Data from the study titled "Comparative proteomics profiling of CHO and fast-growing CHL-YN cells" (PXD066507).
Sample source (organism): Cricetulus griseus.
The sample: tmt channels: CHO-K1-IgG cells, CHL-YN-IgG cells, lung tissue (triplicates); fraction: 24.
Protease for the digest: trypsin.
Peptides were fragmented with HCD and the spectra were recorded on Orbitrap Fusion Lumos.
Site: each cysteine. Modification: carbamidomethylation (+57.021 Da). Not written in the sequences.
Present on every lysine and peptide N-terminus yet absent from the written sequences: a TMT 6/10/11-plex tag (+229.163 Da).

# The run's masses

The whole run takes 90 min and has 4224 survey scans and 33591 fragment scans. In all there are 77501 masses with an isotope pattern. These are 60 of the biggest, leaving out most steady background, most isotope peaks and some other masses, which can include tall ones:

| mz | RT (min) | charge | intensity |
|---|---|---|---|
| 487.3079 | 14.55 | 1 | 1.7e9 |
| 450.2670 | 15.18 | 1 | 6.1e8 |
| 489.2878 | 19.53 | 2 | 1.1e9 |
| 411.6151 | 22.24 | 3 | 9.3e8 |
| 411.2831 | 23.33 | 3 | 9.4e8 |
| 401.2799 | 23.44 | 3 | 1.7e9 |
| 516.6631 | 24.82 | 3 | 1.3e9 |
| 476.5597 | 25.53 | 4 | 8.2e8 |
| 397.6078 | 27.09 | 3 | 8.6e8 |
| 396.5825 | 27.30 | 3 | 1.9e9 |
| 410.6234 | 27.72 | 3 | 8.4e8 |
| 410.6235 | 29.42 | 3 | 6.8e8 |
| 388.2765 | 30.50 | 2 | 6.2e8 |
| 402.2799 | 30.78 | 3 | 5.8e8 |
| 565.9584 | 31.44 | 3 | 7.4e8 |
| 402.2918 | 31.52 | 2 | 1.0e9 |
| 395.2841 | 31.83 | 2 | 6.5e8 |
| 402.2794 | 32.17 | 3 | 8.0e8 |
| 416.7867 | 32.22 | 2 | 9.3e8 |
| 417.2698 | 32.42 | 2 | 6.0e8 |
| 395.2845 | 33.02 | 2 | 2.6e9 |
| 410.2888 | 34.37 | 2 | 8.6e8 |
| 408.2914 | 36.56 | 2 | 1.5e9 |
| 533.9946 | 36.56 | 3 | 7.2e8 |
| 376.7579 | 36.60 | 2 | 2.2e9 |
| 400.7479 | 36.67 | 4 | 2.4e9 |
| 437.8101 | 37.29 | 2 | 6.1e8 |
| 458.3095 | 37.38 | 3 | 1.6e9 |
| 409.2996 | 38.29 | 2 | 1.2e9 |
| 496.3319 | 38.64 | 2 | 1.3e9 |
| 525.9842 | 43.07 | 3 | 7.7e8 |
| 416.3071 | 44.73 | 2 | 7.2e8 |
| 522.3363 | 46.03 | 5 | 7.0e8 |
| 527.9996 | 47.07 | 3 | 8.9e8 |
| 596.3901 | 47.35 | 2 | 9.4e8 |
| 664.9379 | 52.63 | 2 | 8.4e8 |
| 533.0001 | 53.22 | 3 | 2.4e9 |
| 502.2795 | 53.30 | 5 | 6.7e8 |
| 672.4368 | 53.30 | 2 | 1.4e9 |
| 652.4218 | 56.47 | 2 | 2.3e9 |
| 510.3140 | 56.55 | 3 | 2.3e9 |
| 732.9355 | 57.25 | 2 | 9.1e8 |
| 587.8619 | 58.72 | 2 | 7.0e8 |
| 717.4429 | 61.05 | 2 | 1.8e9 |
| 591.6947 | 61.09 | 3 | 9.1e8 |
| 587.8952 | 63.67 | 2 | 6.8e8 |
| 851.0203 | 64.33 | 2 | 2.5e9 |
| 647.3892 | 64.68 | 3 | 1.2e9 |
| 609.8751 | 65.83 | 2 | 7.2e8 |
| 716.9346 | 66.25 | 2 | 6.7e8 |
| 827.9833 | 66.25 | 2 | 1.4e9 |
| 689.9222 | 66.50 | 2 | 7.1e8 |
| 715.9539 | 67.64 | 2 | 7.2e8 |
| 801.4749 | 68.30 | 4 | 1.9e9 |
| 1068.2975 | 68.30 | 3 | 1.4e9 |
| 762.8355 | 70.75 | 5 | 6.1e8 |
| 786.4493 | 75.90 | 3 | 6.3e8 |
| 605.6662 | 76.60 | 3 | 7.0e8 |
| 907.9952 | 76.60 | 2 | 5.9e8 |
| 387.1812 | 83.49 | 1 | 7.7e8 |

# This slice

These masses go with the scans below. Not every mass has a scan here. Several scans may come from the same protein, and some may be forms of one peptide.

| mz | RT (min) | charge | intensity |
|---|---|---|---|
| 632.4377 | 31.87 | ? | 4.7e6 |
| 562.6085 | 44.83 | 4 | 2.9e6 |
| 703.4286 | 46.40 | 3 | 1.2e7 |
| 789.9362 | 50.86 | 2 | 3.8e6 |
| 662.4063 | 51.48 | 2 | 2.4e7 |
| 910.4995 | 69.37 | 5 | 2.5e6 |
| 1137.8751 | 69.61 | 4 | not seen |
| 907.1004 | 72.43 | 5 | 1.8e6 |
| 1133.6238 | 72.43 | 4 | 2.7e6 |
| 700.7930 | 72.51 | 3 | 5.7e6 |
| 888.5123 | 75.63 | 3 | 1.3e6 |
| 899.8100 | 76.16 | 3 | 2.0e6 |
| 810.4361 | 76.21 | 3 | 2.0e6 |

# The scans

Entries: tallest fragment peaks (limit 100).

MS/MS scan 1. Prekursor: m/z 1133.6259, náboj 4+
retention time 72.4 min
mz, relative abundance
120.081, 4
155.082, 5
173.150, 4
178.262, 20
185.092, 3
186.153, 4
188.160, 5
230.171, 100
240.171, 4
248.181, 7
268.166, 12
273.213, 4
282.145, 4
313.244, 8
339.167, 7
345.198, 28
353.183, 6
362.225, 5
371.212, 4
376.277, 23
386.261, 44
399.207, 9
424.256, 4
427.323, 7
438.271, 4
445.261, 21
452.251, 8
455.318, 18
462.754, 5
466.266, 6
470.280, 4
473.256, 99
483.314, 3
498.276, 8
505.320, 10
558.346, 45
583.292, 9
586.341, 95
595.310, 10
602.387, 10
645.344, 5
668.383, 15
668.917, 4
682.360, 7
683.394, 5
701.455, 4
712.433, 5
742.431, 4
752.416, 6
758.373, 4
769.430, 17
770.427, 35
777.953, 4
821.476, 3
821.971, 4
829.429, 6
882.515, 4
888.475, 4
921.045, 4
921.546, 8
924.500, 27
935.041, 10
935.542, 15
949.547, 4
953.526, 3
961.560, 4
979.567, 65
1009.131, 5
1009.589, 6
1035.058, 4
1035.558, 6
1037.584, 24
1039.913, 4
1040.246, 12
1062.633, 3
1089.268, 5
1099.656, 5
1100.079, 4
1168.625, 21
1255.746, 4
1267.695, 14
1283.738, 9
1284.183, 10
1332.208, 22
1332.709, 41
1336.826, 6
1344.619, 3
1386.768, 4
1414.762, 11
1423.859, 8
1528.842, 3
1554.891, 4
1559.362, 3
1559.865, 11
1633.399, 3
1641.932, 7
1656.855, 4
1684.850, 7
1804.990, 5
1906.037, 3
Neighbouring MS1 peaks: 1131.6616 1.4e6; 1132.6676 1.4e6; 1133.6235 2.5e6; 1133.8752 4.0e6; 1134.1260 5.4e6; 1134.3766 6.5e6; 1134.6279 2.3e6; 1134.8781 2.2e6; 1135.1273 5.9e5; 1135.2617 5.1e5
Peptide: DQIPSPGLMVFPKPPSALEYTYSMSKPLTYEK
Assignment confidence: 99%
Source protein: Sodium/potassium-transporting ATPase subunit beta (Atp1b3, A0A8C2M508)
Identified fragments:
m/z 120.081: imm. F
m/z 155.082: internal PG
m/z 185.092: internal PS
m/z 230.171: whole tag
m/z 268.166: internal PGL
m/z 282.145: internal PSP
m/z 339.167: internal PSPG
m/z 345.198: b1
m/z 353.183: internal PPSA
m/z 376.277: y1
m/z 399.207: internal PGLM
m/z 427.323: internal PK-CO
m/z 445.261: a2
m/z 452.251: internal PSPGL
m/z 455.318: internal PK
m/z 466.266: internal PPSAL
m/z 473.256: b2
m/z 498.276: internal PGLMV
m/z 505.320: y2
m/z 558.346: a3
m/z 583.292: internal PSPGLM
m/z 586.341: b3
m/z 595.310: internal PPSALE
m/z 602.387: internal FPK
m/z 645.344: internal PGLMVF
m/z 668.383: y3
m/z 668.917: y7²⁺
m/z 683.394: b4
m/z 701.455: internal VFPK
m/z 712.433: y8²⁺
m/z 742.431: a5
m/z 752.416: b5-H2O
m/z 769.430: y4
m/z 770.427: b5
m/z 777.953: y9²⁺
m/z 821.476: y10²⁺
m/z 821.971: y10²⁺ M+1
m/z 882.515: y5
m/z 888.475: y19³⁺
m/z 924.500: b7
m/z 935.041: b13²⁺
m/z 935.542: b13²⁺ M+1
m/z 953.526: y12²⁺
m/z 961.560: y6-H2O
m/z 979.567: y6
m/z 1009.589: a8
m/z 1035.058: y13²⁺
m/z 1035.558: y13²⁺ M+1
m/z 1037.584: b8
m/z 1039.913: y21³⁺
m/z 1040.246: y21³⁺ M+1
m/z 1168.625: b9
m/z 1267.695: b10
m/z 1332.208: y19²⁺
m/z 1332.709: y19²⁺ M+1
m/z 1336.826: y7
m/z 1386.768: a11
m/z 1414.762: b11
m/z 1423.859: y8
m/z 1554.891: y9
m/z 1559.362: y21²⁺
m/z 1559.865: y21²⁺ M+1
m/z 1641.932: y10
m/z 1804.990: y11
m/z 1906.037: y12

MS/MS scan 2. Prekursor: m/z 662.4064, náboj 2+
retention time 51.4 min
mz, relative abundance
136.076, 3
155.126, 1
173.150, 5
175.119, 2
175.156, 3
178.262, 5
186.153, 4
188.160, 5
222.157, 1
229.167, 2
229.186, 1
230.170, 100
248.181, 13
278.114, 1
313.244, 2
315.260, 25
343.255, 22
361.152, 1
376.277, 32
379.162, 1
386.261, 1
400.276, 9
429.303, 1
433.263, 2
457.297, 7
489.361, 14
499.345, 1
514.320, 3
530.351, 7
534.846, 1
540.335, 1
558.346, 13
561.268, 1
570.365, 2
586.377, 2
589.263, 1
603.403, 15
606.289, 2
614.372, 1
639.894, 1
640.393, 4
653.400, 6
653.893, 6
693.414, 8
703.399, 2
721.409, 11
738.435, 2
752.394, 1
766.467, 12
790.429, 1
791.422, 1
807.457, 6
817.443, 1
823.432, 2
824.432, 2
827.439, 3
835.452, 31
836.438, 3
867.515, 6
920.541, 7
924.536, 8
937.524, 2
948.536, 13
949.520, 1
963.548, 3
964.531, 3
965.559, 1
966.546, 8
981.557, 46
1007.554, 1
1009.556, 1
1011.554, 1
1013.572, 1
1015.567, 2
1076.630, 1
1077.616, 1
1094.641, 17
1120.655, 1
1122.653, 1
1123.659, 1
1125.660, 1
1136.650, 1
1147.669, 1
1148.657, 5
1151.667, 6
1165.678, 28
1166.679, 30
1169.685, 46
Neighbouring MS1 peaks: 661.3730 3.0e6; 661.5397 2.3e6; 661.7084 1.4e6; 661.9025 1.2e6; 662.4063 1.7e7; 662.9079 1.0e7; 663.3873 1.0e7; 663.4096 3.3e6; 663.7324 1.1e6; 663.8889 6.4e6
Peptide: IGGTYNLK
Assignment confidence: 99%
Source protein: Sodium/potassium-transporting ATPase subunit beta (Atp1b3, A0A8C2M508)
Identified fragments:
m/z 136.076: imm. Y
m/z 230.170: whole tag
m/z 278.114: internal YN
m/z 315.260: a1
m/z 343.255: b1
m/z 361.152: internal TYN-H2O
m/z 376.277: y1
m/z 379.162: internal TYN
m/z 400.276: b2
m/z 429.303: a3
m/z 457.297: b3
m/z 489.361: y2
m/z 530.351: a4
m/z 540.335: b4-H2O
m/z 558.346: b4
m/z 586.377: y3-NH3
m/z 603.403: y3
m/z 653.400: prec-H2O²⁺
m/z 653.893: prec-NH3²⁺
m/z 693.414: a5
m/z 703.399: b5-H2O
m/z 721.409: b5
m/z 766.467: y4
m/z 807.457: a6
m/z 817.443: b6-H2O
m/z 835.452: b6
m/z 867.515: y5
m/z 920.541: a7
m/z 924.536: y6
m/z 948.536: b7
m/z 963.548: y7-H2O
m/z 964.531: y7-NH3
m/z 981.557: y7

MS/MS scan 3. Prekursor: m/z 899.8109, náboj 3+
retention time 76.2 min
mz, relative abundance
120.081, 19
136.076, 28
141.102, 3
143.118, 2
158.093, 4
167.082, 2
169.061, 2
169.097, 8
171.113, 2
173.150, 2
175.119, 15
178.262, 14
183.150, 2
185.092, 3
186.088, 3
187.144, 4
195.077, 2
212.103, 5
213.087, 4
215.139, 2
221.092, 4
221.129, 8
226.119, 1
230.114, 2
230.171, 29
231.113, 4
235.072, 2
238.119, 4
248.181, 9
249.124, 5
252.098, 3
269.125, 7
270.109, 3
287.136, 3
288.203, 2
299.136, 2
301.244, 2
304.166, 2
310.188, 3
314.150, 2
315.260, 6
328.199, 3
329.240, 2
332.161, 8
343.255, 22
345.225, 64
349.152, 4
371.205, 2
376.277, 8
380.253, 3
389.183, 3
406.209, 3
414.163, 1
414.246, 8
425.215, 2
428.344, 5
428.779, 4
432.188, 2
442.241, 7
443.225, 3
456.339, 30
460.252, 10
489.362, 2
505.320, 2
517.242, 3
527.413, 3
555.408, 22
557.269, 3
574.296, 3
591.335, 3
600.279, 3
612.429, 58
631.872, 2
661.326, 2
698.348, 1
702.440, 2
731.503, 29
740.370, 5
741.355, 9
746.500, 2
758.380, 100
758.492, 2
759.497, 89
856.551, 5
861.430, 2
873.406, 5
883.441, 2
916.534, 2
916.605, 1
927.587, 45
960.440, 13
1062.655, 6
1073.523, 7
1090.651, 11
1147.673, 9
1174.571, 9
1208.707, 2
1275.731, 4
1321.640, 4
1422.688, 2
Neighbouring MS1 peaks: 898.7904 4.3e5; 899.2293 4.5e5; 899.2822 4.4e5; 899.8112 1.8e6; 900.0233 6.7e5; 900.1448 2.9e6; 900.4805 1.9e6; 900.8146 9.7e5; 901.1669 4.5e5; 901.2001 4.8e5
Peptide: LIVGFPAYGQTFTLSDPSNN[Deamidated]GLR
Assignment confidence: 99%
Source protein: Chitinase-like protein 4 (LOC113831909, A0A9J7JCT4)
Identified fragments:
m/z 120.081: imm. F
m/z 136.076: imm. Y
m/z 141.102: internal PA-CO
m/z 143.118: internal GL-CO
m/z 158.093: y1-NH3
m/z 167.082: internal PS-H2O
m/z 169.097: internal PA
m/z 171.113: internal GL
m/z 175.119: y1
m/z 185.092: internal PS
m/z 186.088: internal GQ
m/z 187.144: internal TL-CO
m/z 212.103: internal QT-H2O
m/z 213.087: internal DP
m/z 215.139: internal TL
m/z 221.092: internal YG
m/z 221.129: internal TF-CO
m/z 230.114: internal QT
m/z 230.171: whole tag
m/z 231.113: internal TF-H2O
m/z 249.124: internal TF
m/z 269.125: internal GQT-H2O
m/z 287.136: internal GQT
m/z 288.203: y2
m/z 299.136: internal PSN
m/z 304.166: internal VGF
m/z 315.260: a1
m/z 328.199: y3-NH3
m/z 332.161: internal PAY
m/z 343.255: b1
m/z 345.225: y3
m/z 349.152: internal YGQ
m/z 389.183: internal PAYG
m/z 414.163: internal DPSN
m/z 428.344: a2
m/z 442.241: y4-H2O
m/z 443.225: y4-NH3
m/z 456.339: b2
m/z 460.252: y4
m/z 517.242: internal PAYGQ
m/z 527.413: a3
m/z 555.408: b3
m/z 557.269: y5-NH3
m/z 574.296: y5
m/z 612.429: b4
m/z 661.326: y6
m/z 731.503: a5
m/z 740.370: y7-H2O
m/z 741.355: y7-NH3
m/z 758.380: y7
m/z 759.497: b5
m/z 856.551: b6
m/z 873.406: y8
m/z 927.587: b7
m/z 960.440: y9
m/z 1062.655: a8
m/z 1073.523: y10
m/z 1090.651: b8
m/z 1147.673: b9
m/z 1174.571: y11
m/z 1275.731: b10
m/z 1321.640: y12
m/z 1422.688: y13

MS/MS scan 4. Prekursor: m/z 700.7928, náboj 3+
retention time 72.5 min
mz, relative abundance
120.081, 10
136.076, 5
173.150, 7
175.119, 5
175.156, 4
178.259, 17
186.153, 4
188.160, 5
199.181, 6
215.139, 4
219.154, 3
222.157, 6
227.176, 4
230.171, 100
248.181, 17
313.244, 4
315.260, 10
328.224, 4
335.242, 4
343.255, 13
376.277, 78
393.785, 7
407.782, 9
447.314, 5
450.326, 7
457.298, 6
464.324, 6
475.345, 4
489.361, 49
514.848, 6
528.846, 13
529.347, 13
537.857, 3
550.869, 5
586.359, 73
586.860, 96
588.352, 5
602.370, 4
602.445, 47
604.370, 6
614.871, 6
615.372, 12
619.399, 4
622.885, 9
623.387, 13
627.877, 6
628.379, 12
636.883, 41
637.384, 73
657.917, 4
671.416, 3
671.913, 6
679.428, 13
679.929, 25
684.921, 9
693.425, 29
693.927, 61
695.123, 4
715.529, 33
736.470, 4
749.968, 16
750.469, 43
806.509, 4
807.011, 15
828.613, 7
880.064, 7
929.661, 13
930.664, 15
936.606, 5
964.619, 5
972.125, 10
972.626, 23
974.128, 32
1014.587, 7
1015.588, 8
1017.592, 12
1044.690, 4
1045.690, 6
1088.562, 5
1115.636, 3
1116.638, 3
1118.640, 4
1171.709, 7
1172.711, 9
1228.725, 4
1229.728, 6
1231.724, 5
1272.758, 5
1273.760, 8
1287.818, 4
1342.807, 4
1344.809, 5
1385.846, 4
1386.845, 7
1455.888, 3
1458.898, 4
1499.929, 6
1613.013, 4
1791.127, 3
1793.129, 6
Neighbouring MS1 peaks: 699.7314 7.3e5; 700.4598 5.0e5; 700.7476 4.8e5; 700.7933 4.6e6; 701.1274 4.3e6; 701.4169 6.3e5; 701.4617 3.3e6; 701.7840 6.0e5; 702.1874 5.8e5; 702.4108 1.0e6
Peptide: LNKLEDTIILIK
Assignment confidence: 99%
Source protein: Protein arginine N-methyltransferase 3 (Prmt3, A0A8C2QFL4)
Identified fragments:
m/z 230.171: whole tag
m/z 315.260: a1
m/z 328.224: internal TII
m/z 343.255: b1
m/z 376.277: y1
m/z 407.782: b3²⁺
m/z 457.298: b2
m/z 464.324: b4²⁺
m/z 489.361: y2
m/z 528.846: b5²⁺
m/z 529.347: b5²⁺ M+1
m/z 586.359: b6²⁺
m/z 586.860: b6²⁺ M+1
m/z 602.445: y3
m/z 627.877: b7-H2O²⁺
m/z 636.883: b7²⁺
m/z 693.425: b8²⁺
m/z 695.123: prec-NH3³⁺
m/z 715.529: y4
m/z 749.968: b9²⁺
m/z 806.509: b10²⁺
m/z 828.613: y5
m/z 929.661: y6
m/z 930.664: y6 M+1
m/z 1044.690: y7
m/z 1171.709: b6
m/z 1172.711: b6 M+1
m/z 1272.758: b7
m/z 1385.846: b8

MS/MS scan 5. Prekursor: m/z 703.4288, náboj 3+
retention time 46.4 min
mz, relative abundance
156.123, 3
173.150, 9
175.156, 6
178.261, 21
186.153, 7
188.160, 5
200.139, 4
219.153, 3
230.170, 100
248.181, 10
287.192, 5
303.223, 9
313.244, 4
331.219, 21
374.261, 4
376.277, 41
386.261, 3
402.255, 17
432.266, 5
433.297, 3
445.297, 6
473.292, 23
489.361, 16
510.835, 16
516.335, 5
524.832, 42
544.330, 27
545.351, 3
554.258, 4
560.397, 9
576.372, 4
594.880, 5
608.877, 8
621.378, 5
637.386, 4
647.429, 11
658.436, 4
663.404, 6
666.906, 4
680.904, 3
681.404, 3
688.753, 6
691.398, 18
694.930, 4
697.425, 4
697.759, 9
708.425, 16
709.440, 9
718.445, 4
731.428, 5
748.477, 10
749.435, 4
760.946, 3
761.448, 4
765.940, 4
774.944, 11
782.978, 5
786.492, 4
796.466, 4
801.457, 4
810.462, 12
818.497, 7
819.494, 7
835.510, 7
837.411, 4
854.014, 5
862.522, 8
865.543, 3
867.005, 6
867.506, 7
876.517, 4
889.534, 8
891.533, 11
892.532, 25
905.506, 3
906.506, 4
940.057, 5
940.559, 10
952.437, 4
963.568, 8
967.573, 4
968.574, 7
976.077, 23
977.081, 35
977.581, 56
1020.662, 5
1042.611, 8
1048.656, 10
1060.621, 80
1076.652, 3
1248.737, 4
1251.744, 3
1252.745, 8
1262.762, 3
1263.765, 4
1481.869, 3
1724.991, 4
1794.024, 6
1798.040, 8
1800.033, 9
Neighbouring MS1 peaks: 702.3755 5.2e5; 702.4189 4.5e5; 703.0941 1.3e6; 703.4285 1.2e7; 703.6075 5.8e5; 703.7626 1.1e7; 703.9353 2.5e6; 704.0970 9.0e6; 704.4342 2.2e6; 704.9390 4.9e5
Peptide: TAAAFKPAGSTSAIK
Assignment confidence: 99%
Source protein: PDZ and LIM domain 5 (Pdlim5, A0A8C2N3Z8)
Identified fragments:
m/z 230.170: whole tag
m/z 303.223: a1
m/z 331.219: b1
m/z 374.261: a2
m/z 376.277: y1
m/z 402.255: b2
m/z 445.297: a3
m/z 473.292: b3
m/z 489.361: y2
m/z 516.335: a4
m/z 524.832: b6²⁺
m/z 544.330: b4
m/z 560.397: y3
m/z 576.372: internal AFK
m/z 608.877: b8²⁺
m/z 637.386: b9²⁺
m/z 647.429: y4
m/z 663.404: a5
m/z 680.904: b10²⁺
m/z 681.404: b10²⁺ M+1
m/z 691.398: b5
m/z 697.425: prec-H2O³⁺
m/z 697.759: prec-NH3³⁺
m/z 709.440: y10²⁺
m/z 731.428: b11²⁺
m/z 748.477: y5
m/z 765.940: b12-H2O²⁺
m/z 774.944: b12²⁺
m/z 782.978: y11²⁺
m/z 801.457: b13-H2O²⁺
m/z 810.462: b13²⁺
m/z 818.497: y12²⁺
m/z 835.510: y6
m/z 854.014: y13²⁺
m/z 867.005: b14²⁺
m/z 867.506: b14²⁺ M+1
m/z 889.534: y14²⁺
m/z 892.532: y7
m/z 963.568: y8
m/z 1020.662: a6
m/z 1042.611: y9-H2O
m/z 1048.656: b6
m/z 1060.621: y9

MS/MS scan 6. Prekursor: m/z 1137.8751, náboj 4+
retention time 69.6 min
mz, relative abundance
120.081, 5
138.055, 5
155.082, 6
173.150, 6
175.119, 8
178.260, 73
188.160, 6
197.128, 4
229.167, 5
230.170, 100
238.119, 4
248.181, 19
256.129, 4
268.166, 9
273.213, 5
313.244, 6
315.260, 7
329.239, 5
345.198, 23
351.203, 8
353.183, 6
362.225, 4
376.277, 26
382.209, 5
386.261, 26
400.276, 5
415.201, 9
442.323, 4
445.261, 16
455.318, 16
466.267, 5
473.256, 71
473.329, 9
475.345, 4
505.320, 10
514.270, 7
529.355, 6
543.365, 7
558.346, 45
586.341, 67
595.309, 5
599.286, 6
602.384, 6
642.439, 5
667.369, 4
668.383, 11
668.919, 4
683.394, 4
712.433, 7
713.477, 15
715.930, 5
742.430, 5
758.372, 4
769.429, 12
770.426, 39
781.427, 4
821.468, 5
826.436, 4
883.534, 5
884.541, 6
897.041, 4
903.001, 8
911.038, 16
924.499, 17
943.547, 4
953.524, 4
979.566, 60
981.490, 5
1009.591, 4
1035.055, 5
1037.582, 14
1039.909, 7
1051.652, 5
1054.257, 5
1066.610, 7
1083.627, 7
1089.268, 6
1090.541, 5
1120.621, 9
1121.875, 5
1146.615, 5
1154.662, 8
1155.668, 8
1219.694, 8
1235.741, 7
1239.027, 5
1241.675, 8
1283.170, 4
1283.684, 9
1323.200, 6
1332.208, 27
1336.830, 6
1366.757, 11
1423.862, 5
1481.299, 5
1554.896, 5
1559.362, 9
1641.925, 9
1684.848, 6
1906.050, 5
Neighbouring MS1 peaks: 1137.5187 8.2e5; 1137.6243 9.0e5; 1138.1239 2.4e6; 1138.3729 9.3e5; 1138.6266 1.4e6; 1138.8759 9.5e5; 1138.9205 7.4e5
Peptide: DQIPSPGLM[Oxidation]VFPKPPSALEYTYSMSKPLTYEK picked at isotope +1
Assignment confidence: 98%
Source protein: Sodium/potassium-transporting ATPase subunit beta (Atp1b3, A0A8C2M508)
Identified fragments:
m/z 120.081: imm. F
m/z 155.082: internal PG
m/z 230.170: whole tag
m/z 238.119: internal PSA-H2O
m/z 256.129: internal PSA
m/z 268.166: internal PGL
m/z 345.198: b1
m/z 353.183: internal PPSA
m/z 376.277: y1
m/z 415.201: internal PGLM[Oxidation]
m/z 445.261: a2
m/z 455.318: internal PK
m/z 466.267: internal PPSAL
m/z 473.256: b2
m/z 505.320: y2
m/z 514.270: internal PGLM[Oxidation]V
m/z 558.346: a3
m/z 586.341: b3
m/z 595.309: internal PPSALE
m/z 599.286: internal PSPGLM[Oxidation]
m/z 602.384: internal FPK
m/z 668.383: y3
m/z 668.919: y7²⁺
m/z 683.394: b4
m/z 712.433: y8²⁺
m/z 742.430: a5
m/z 769.429: y4
m/z 770.426: b5
m/z 821.468: y10²⁺
m/z 903.001: y11²⁺
m/z 924.499: b7
m/z 953.524: y12²⁺
m/z 979.566: y6
m/z 1009.591: a8
m/z 1035.055: y13²⁺
m/z 1037.582: b8
m/z 1039.909: y21³⁺
m/z 1120.621: b9-CH4SO
m/z 1219.694: b10-CH4SO
m/z 1283.684: b10
m/z 1323.200: y19-H2O²⁺
m/z 1332.208: y19²⁺
m/z 1336.830: y7
m/z 1366.757: b11-CH4SO
m/z 1423.862: y8
m/z 1554.896: y9
m/z 1559.362: y21²⁺
m/z 1641.925: y10
m/z 1906.050: y12

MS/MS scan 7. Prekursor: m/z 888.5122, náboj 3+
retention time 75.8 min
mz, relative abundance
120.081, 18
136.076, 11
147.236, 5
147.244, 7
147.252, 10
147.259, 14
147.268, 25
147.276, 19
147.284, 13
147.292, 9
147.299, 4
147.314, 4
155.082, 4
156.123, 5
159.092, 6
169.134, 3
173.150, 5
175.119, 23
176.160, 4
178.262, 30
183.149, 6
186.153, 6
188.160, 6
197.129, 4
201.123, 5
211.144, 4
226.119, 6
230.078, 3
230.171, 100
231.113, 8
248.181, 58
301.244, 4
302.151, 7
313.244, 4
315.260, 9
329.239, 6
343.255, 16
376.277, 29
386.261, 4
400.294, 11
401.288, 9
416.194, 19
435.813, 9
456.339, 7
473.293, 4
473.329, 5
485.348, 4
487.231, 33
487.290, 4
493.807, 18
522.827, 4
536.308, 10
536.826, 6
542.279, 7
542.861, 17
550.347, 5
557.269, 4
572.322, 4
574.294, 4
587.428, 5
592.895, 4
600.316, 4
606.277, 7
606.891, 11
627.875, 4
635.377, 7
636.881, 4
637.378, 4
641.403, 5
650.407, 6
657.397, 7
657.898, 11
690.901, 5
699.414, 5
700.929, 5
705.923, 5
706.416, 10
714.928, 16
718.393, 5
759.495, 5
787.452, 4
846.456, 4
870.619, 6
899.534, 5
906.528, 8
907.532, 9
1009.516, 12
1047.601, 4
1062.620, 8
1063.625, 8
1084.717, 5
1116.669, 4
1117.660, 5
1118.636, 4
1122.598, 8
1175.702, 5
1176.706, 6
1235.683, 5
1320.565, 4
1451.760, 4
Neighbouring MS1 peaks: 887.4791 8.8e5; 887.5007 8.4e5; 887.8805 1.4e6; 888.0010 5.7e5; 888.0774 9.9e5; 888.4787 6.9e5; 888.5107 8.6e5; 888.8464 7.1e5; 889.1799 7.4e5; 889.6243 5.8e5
Peptide: KVIAVDQSEILYQAMDIIR
Assignment confidence: 99%
Source protein: Protein arginine N-methyltransferase 3 (Prmt3, A0A8C2QFL4)
Identified fragments:
m/z 136.076: imm. Y
m/z 175.119: y1
m/z 230.171: whole tag
m/z 400.294: b3²⁺
m/z 401.288: y3
m/z 435.813: b4²⁺
m/z 485.348: b5²⁺
m/z 542.861: b6²⁺
m/z 587.428: b1
m/z 606.891: b7²⁺
m/z 641.403: b8-H2O²⁺
m/z 650.407: b8²⁺
m/z 705.923: b9-H2O²⁺
m/z 706.416: b9-NH3²⁺
m/z 714.928: b9²⁺
m/z 718.393: y6
m/z 846.456: y7
m/z 870.619: b4
m/z 1009.516: y8
m/z 1084.717: b6
m/z 1122.598: y9
m/z 1235.683: y10
m/z 1451.760: y12

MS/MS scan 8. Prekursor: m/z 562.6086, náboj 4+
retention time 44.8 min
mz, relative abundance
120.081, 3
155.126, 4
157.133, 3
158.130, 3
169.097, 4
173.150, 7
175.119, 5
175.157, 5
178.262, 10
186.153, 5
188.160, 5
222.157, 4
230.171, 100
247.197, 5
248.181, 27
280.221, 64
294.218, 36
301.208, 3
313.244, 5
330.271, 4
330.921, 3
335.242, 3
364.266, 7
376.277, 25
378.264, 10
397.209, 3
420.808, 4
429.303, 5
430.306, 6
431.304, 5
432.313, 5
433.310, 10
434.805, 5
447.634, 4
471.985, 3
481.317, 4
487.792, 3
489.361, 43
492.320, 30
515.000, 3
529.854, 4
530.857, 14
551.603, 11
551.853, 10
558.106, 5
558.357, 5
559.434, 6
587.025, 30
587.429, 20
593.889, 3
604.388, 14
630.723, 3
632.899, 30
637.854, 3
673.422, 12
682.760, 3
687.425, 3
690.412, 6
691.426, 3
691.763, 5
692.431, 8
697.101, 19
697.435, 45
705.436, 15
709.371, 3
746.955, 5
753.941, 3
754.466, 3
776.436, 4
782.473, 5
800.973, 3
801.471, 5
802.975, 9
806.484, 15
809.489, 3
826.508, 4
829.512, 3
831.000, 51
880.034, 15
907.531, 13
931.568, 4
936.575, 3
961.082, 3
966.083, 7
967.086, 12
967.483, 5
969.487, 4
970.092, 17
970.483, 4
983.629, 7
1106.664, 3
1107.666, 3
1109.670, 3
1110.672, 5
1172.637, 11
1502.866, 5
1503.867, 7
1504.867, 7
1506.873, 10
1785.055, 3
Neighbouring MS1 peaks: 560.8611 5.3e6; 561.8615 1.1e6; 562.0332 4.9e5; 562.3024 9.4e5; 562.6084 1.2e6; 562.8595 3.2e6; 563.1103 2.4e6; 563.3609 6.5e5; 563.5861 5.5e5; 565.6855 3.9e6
Peptide: KPALDKTTTDLK
Assignment confidence: 99%
Source protein: Pyridoxal phosphate homeostasis protein (PROSC, A0A8C2MKE9)
Identified fragments:
m/z 230.171: whole tag
m/z 294.218: b1²⁺
m/z 376.277: y1
m/z 378.264: b3²⁺
m/z 397.209: internal PALD
m/z 434.805: b4²⁺
m/z 447.634: b6³⁺
m/z 481.317: b7³⁺
m/z 489.361: y2
m/z 492.320: b5²⁺
m/z 515.000: b8³⁺
m/z 558.106: prec-H2O⁴⁺
m/z 558.357: prec-NH3⁴⁺
m/z 559.434: a1
m/z 587.025: b10³⁺
m/z 587.429: b1
m/z 604.388: y3
m/z 632.899: y7²⁺
m/z 687.425: y4-H2O
m/z 690.412: y8²⁺
m/z 705.436: y4
m/z 746.955: y9²⁺
m/z 754.466: internal PALDK
m/z 782.473: y10²⁺
m/z 806.484: y5
m/z 831.000: y11²⁺
m/z 880.034: b10²⁺
m/z 907.531: y6
m/z 936.575: b11²⁺
m/z 983.629: b5

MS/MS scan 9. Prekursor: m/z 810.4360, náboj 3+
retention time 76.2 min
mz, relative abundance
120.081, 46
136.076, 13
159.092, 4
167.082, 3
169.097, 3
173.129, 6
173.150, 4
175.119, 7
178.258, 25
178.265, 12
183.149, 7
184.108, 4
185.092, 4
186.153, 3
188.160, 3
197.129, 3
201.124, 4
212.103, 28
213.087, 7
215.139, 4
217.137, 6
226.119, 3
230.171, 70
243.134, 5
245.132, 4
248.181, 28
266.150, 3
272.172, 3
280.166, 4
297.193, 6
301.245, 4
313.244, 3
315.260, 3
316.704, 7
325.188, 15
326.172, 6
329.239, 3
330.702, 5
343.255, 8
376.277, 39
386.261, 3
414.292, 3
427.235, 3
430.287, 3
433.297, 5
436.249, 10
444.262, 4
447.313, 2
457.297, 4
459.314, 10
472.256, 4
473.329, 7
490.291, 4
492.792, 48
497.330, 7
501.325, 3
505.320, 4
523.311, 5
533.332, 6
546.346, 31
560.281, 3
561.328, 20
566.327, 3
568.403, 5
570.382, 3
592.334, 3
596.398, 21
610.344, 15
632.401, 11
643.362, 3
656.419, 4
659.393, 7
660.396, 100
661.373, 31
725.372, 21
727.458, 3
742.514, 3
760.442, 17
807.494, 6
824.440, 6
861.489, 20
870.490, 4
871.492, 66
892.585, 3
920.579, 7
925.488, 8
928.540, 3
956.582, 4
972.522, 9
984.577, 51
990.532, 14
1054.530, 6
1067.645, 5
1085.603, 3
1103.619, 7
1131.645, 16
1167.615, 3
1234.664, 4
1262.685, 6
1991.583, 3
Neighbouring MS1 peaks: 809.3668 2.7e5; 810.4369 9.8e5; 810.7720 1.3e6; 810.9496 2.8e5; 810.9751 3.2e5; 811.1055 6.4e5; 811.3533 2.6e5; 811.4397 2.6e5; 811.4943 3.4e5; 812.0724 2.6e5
Peptide: LM[Oxidation]AVPNLFMLETVDSM[Oxidation]K
Assignment confidence: 99%
Source protein: Pyridoxal phosphate homeostasis protein (PROSC, A0A8C2MKE9)
Identified fragments:
m/z 120.081: imm. F
m/z 230.171: whole tag
m/z 315.260: a1
m/z 325.188: internal PNL
m/z 343.255: b1
m/z 376.277: y1
m/z 459.314: y2-CH4SO
m/z 472.256: internal PNLF
m/z 490.291: b2
m/z 497.330: b3-CH4SO
m/z 523.311: y2
m/z 533.332: a3
m/z 546.346: y3-CH4SO
m/z 561.328: b3
m/z 592.334: y3-H2O
m/z 596.398: b4-CH4SO
m/z 610.344: y3
m/z 632.401: a4
m/z 660.396: b4
m/z 661.373: y4-CH4SO
m/z 725.372: y4
m/z 760.442: y5-CH4SO
m/z 807.494: b6-CH4SO
m/z 824.440: y5
m/z 861.489: y6-CH4SO
m/z 871.492: b6
m/z 920.579: b7-CH4SO
m/z 925.488: y6
m/z 956.582: a7
m/z 984.577: b7
m/z 990.532: y7-CH4SO
m/z 1054.530: y7
m/z 1067.645: b8-CH4SO
m/z 1103.619: y8-CH4SO
m/z 1131.645: b8
m/z 1167.615: y8
m/z 1234.664: y9-CH4SO
m/z 1262.685: b9

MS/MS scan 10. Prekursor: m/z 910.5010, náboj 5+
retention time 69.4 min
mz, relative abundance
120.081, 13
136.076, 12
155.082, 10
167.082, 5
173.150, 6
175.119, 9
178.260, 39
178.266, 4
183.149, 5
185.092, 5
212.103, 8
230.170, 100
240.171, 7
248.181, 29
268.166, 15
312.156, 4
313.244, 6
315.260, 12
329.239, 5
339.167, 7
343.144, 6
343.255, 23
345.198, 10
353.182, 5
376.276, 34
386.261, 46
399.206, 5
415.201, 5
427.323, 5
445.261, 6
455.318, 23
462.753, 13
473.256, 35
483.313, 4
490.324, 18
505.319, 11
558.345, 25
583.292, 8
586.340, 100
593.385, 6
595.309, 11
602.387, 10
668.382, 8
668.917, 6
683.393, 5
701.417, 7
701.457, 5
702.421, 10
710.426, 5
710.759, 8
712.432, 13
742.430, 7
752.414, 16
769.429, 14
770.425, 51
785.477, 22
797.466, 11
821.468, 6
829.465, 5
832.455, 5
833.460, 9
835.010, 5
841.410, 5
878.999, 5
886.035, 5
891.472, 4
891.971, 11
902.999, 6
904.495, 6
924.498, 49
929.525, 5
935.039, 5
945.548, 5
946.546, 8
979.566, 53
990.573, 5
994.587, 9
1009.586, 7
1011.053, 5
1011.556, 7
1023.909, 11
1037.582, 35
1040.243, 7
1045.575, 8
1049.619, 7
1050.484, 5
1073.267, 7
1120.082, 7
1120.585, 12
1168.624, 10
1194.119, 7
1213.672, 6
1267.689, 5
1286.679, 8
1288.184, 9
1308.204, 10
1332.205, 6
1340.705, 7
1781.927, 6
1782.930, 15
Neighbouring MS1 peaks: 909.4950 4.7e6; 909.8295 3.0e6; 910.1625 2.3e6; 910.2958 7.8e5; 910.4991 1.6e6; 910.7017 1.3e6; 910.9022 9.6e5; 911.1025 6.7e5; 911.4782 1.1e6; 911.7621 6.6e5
Peptide: DQIPSPGLMVFPKP[Oxidation]PSALEYTYSMSKPLTYEK picked at isotope +1
Assignment confidence: 30%
Also possible: DQIPSPGLMVFPKPP[Oxidation]SALEYTYSMSKPLTYEK picked at isotope +1, 30%; DQIPSPGLMVFPKPPSALEYTYSM[Oxidation]SKPLTYEK picked at isotope +1, 20%; DQIPSPGLMVFP[Oxidation]KPPSALEYTYSMSKPLTYEK picked at isotope +1, 20%
Source protein: Sodium/potassium-transporting ATPase subunit beta (Atp1b3, A0A8C2M508)
Identified fragments for the leading candidate:
m/z 120.081: imm. F
m/z 136.076: imm. Y
m/z 155.082: internal PG
m/z 167.082: internal PS-H2O
m/z 185.092: internal PS
m/z 230.170: whole tag
m/z 268.166: internal PGL
m/z 339.167: internal PSPG
m/z 345.198: b1
m/z 376.276: y1
m/z 399.206: internal PGLM
m/z 427.323: internal PK-CO
m/z 445.261: a2
m/z 455.318: internal PK
m/z 473.256: b2
m/z 505.319: y2
m/z 558.345: a3
m/z 583.292: internal PSPGLM
m/z 586.340: b3
m/z 602.387: internal FPK
m/z 668.382: y3
m/z 668.917: y7²⁺
m/z 683.393: b4
m/z 701.457: internal VFPK
m/z 712.432: y8²⁺
m/z 742.430: a5
m/z 752.414: b5-H2O
m/z 769.429: y4
m/z 770.425: b5
m/z 821.468: y10²⁺
m/z 902.999: y11²⁺
m/z 924.498: b7
m/z 935.039: b13²⁺
m/z 979.566: y6
m/z 1009.586: a8
m/z 1037.582: b8
m/z 1168.624: b9
m/z 1267.689: b10

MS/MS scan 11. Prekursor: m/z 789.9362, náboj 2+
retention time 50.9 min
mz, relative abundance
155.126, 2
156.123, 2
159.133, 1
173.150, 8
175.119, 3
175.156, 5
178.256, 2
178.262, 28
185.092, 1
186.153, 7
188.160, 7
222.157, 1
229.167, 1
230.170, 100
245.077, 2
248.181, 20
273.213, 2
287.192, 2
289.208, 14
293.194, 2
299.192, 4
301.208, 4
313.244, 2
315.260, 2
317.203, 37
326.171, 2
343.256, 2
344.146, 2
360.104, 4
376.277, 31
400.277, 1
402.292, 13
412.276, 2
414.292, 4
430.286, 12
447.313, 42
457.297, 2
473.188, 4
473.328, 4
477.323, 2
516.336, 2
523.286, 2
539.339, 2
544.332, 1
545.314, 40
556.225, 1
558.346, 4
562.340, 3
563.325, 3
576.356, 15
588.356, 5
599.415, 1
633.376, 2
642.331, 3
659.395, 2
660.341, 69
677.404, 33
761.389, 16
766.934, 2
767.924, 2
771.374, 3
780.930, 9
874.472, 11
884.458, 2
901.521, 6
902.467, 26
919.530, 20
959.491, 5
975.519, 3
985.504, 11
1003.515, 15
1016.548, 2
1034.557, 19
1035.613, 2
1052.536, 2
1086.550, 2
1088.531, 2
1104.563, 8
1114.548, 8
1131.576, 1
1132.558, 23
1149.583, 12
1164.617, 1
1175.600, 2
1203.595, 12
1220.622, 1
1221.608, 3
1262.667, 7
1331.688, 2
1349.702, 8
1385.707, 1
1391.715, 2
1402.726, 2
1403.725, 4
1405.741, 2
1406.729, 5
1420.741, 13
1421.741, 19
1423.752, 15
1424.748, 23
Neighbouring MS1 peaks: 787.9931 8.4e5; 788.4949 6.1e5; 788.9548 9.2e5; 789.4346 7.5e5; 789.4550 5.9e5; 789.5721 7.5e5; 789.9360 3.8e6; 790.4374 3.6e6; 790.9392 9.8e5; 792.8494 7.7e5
Peptide: SIDDEITEAK
Assignment confidence: 99%
Source protein: 5'-AMP-activated protein kinase catalytic subunit alpha-1 (Prkaa1, A0A8C2LE67)
Identified fragments:
m/z 230.170: whole tag
m/z 245.077: internal DE
m/z 289.208: a1
m/z 317.203: b1
m/z 344.146: internal IDD
m/z 360.104: internal DDE
m/z 376.277: y1
m/z 402.292: a2
m/z 412.276: b2-H2O
m/z 430.286: b2
m/z 447.313: y2
m/z 473.188: internal IDDE
m/z 545.314: b3
m/z 558.346: y3-H2O
m/z 576.356: y3
m/z 642.331: b4-H2O
m/z 659.395: y4-H2O
m/z 660.341: b4
m/z 677.404: y4
m/z 771.374: b5-H2O
m/z 780.930: prec-H2O²⁺
m/z 874.472: a6
m/z 884.458: b6-H2O
m/z 901.521: y6-H2O
m/z 902.467: b6
m/z 919.530: y6
m/z 975.519: a7
m/z 985.504: b7-H2O
m/z 1003.515: b7
m/z 1016.548: y7-H2O
m/z 1034.557: y7
m/z 1104.563: a8
m/z 1114.548: b8-H2O
m/z 1131.576: y8-H2O
m/z 1132.558: b8
m/z 1149.583: y8
m/z 1175.600: a9
m/z 1203.595: b9
m/z 1262.667: y9

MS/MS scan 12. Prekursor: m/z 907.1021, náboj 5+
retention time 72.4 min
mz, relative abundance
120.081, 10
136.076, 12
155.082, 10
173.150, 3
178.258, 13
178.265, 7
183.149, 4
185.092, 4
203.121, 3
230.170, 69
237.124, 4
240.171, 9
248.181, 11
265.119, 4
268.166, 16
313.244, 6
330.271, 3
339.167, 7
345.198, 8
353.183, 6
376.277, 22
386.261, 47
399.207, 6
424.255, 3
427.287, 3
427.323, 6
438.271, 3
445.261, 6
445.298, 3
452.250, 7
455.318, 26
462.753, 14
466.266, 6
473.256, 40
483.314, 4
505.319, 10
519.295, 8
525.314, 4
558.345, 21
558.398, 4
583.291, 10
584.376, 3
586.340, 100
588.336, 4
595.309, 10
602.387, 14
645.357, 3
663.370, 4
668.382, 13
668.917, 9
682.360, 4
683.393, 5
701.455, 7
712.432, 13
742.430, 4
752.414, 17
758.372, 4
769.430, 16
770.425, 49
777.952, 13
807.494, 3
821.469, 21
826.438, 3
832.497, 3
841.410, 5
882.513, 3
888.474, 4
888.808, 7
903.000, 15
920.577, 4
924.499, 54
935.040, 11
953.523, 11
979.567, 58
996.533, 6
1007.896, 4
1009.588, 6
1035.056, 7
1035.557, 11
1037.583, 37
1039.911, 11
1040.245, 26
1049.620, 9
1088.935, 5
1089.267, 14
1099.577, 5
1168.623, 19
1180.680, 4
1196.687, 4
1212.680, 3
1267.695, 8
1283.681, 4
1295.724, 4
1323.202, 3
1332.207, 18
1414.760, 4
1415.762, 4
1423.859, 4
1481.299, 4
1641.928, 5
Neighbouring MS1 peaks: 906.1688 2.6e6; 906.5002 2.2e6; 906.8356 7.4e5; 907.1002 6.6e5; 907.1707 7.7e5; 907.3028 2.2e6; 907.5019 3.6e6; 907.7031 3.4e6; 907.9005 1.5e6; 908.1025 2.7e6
Same neutral mass as scan 1, at another charge and at about the same time. Shared peaks include that scan's y9²⁺, y10, y10²⁺, y12²⁺, y13²⁺, y19²⁺, y19³⁺ and y21³⁺.
Peptide: DQIPSPGLMVFPKPPSALEYTYSMSKPLTYEK
Assignment confidence: 99%
Source protein: Sodium/potassium-transporting ATPase subunit beta (Atp1b3, A0A8C2M508)
Identified fragments:
m/z 120.081: imm. F
m/z 136.076: imm. Y
m/z 155.082: internal PG
m/z 185.092: internal PS
m/z 230.170: whole tag
m/z 237.124: internal YT-CO
m/z 265.119: internal YT
m/z 268.166: internal PGL
m/z 339.167: internal PSPG
m/z 345.198: b1
m/z 353.183: internal PPSA
m/z 376.277: y1
m/z 399.207: internal PGLM
m/z 427.287: internal SK-H2O
m/z 427.323: internal PK-CO
m/z 445.261: a2
m/z 445.298: internal SK
m/z 452.250: internal PSPGL
m/z 455.318: internal PK
m/z 466.266: internal PPSAL
m/z 473.256: b2
m/z 505.319: y2
m/z 558.345: a3
m/z 583.291: internal PSPGLM
m/z 586.340: b3
m/z 595.309: internal PPSALE
m/z 602.387: internal FPK
m/z 663.370: internal SMSK
m/z 668.382: y3
m/z 668.917: y7²⁺
m/z 683.393: b4
m/z 701.455: internal VFPK
m/z 712.432: y8²⁺
m/z 742.430: a5
m/z 752.414: b5-H2O
m/z 769.430: y4
m/z 770.425: b5
m/z 777.952: y9²⁺
m/z 807.494: internal PKPPSA
m/z 821.469: y10²⁺
m/z 882.513: y5
m/z 888.474: y19³⁺
m/z 888.808: y19³⁺ M+1
m/z 903.000: y11²⁺
m/z 924.499: b7
m/z 935.040: b13²⁺
m/z 953.523: y12²⁺
m/z 979.567: y6
m/z 1009.588: a8
m/z 1035.056: y13²⁺
m/z 1035.557: y13²⁺ M+1
m/z 1037.583: b8
m/z 1039.911: y21³⁺
m/z 1040.245: y21³⁺ M+1
m/z 1088.935: y22³⁺
m/z 1089.267: y22³⁺ M+1
m/z 1099.577: y14²⁺
m/z 1168.623: b9
m/z 1267.695: b10
m/z 1283.681: y18²⁺
m/z 1323.202: y19-H2O²⁺
m/z 1332.207: y19²⁺
m/z 1414.760: b11
m/z 1415.762: b11 M+1
m/z 1423.859: y8
m/z 1641.928: y10

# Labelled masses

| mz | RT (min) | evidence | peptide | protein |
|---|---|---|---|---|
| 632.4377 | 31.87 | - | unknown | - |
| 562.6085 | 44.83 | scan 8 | KPALDKTTTDLK | PROSC |
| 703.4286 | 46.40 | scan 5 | TAAAFKPAGSTSAIK | Pdlim5 |
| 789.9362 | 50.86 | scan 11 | SIDDEITEAK | Prkaa1 |
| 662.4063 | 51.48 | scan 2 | IGGTYNLK | Atp1b3 |
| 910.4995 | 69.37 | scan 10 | DQIPSPGLMVFPKP[Oxidation]PSALEYTYSMSKPLTYEK picked at isotope +1 (site uncertain) | Atp1b3 |
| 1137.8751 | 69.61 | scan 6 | DQIPSPGLM[Oxidation]VFPKPPSALEYTYSMSKPLTYEK picked at isotope +1 | Atp1b3 |
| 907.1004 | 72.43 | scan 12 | DQIPSPGLMVFPKPPSALEYTYSMSKPLTYEK | Atp1b3 |
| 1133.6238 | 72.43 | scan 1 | DQIPSPGLMVFPKPPSALEYTYSMSKPLTYEK | Atp1b3 |
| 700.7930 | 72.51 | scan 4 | LNKLEDTIILIK | Prmt3 |
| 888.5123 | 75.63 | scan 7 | KVIAVDQSEILYQAMDIIR | Prmt3 |
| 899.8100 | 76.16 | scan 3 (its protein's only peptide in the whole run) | LIVGFPAYGQTFTLSDPSNN[Deamidated]GLR | Chitinase-like protein 4 (A0A9J7JCT4) (rests on one peptide) |
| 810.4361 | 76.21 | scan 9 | LM[Oxidation]AVPNLFMLETVDSM[Oxidation]K | PROSC |

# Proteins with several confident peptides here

- Scans 1, 2, 6, 10 and 12: 2 peptides of Sodium/potassium-transporting ATPase subunit beta (Atp1b3, A0A8C2M508). These scans cover residues 74-105 and 252-259 of its 279 residues.
- Scans 4 and 7: 2 peptides of Protein arginine N-methyltransferase 3 (Prmt3, A0A8C2QFL4). These scans cover residues 275-305 of its 526 residues.
- Scans 8 and 9: 2 peptides of Pyridoxal phosphate homeostasis protein (PROSC, A0A8C2MKE9). These scans cover residues 136-152 and 286-297 of its 306 residues.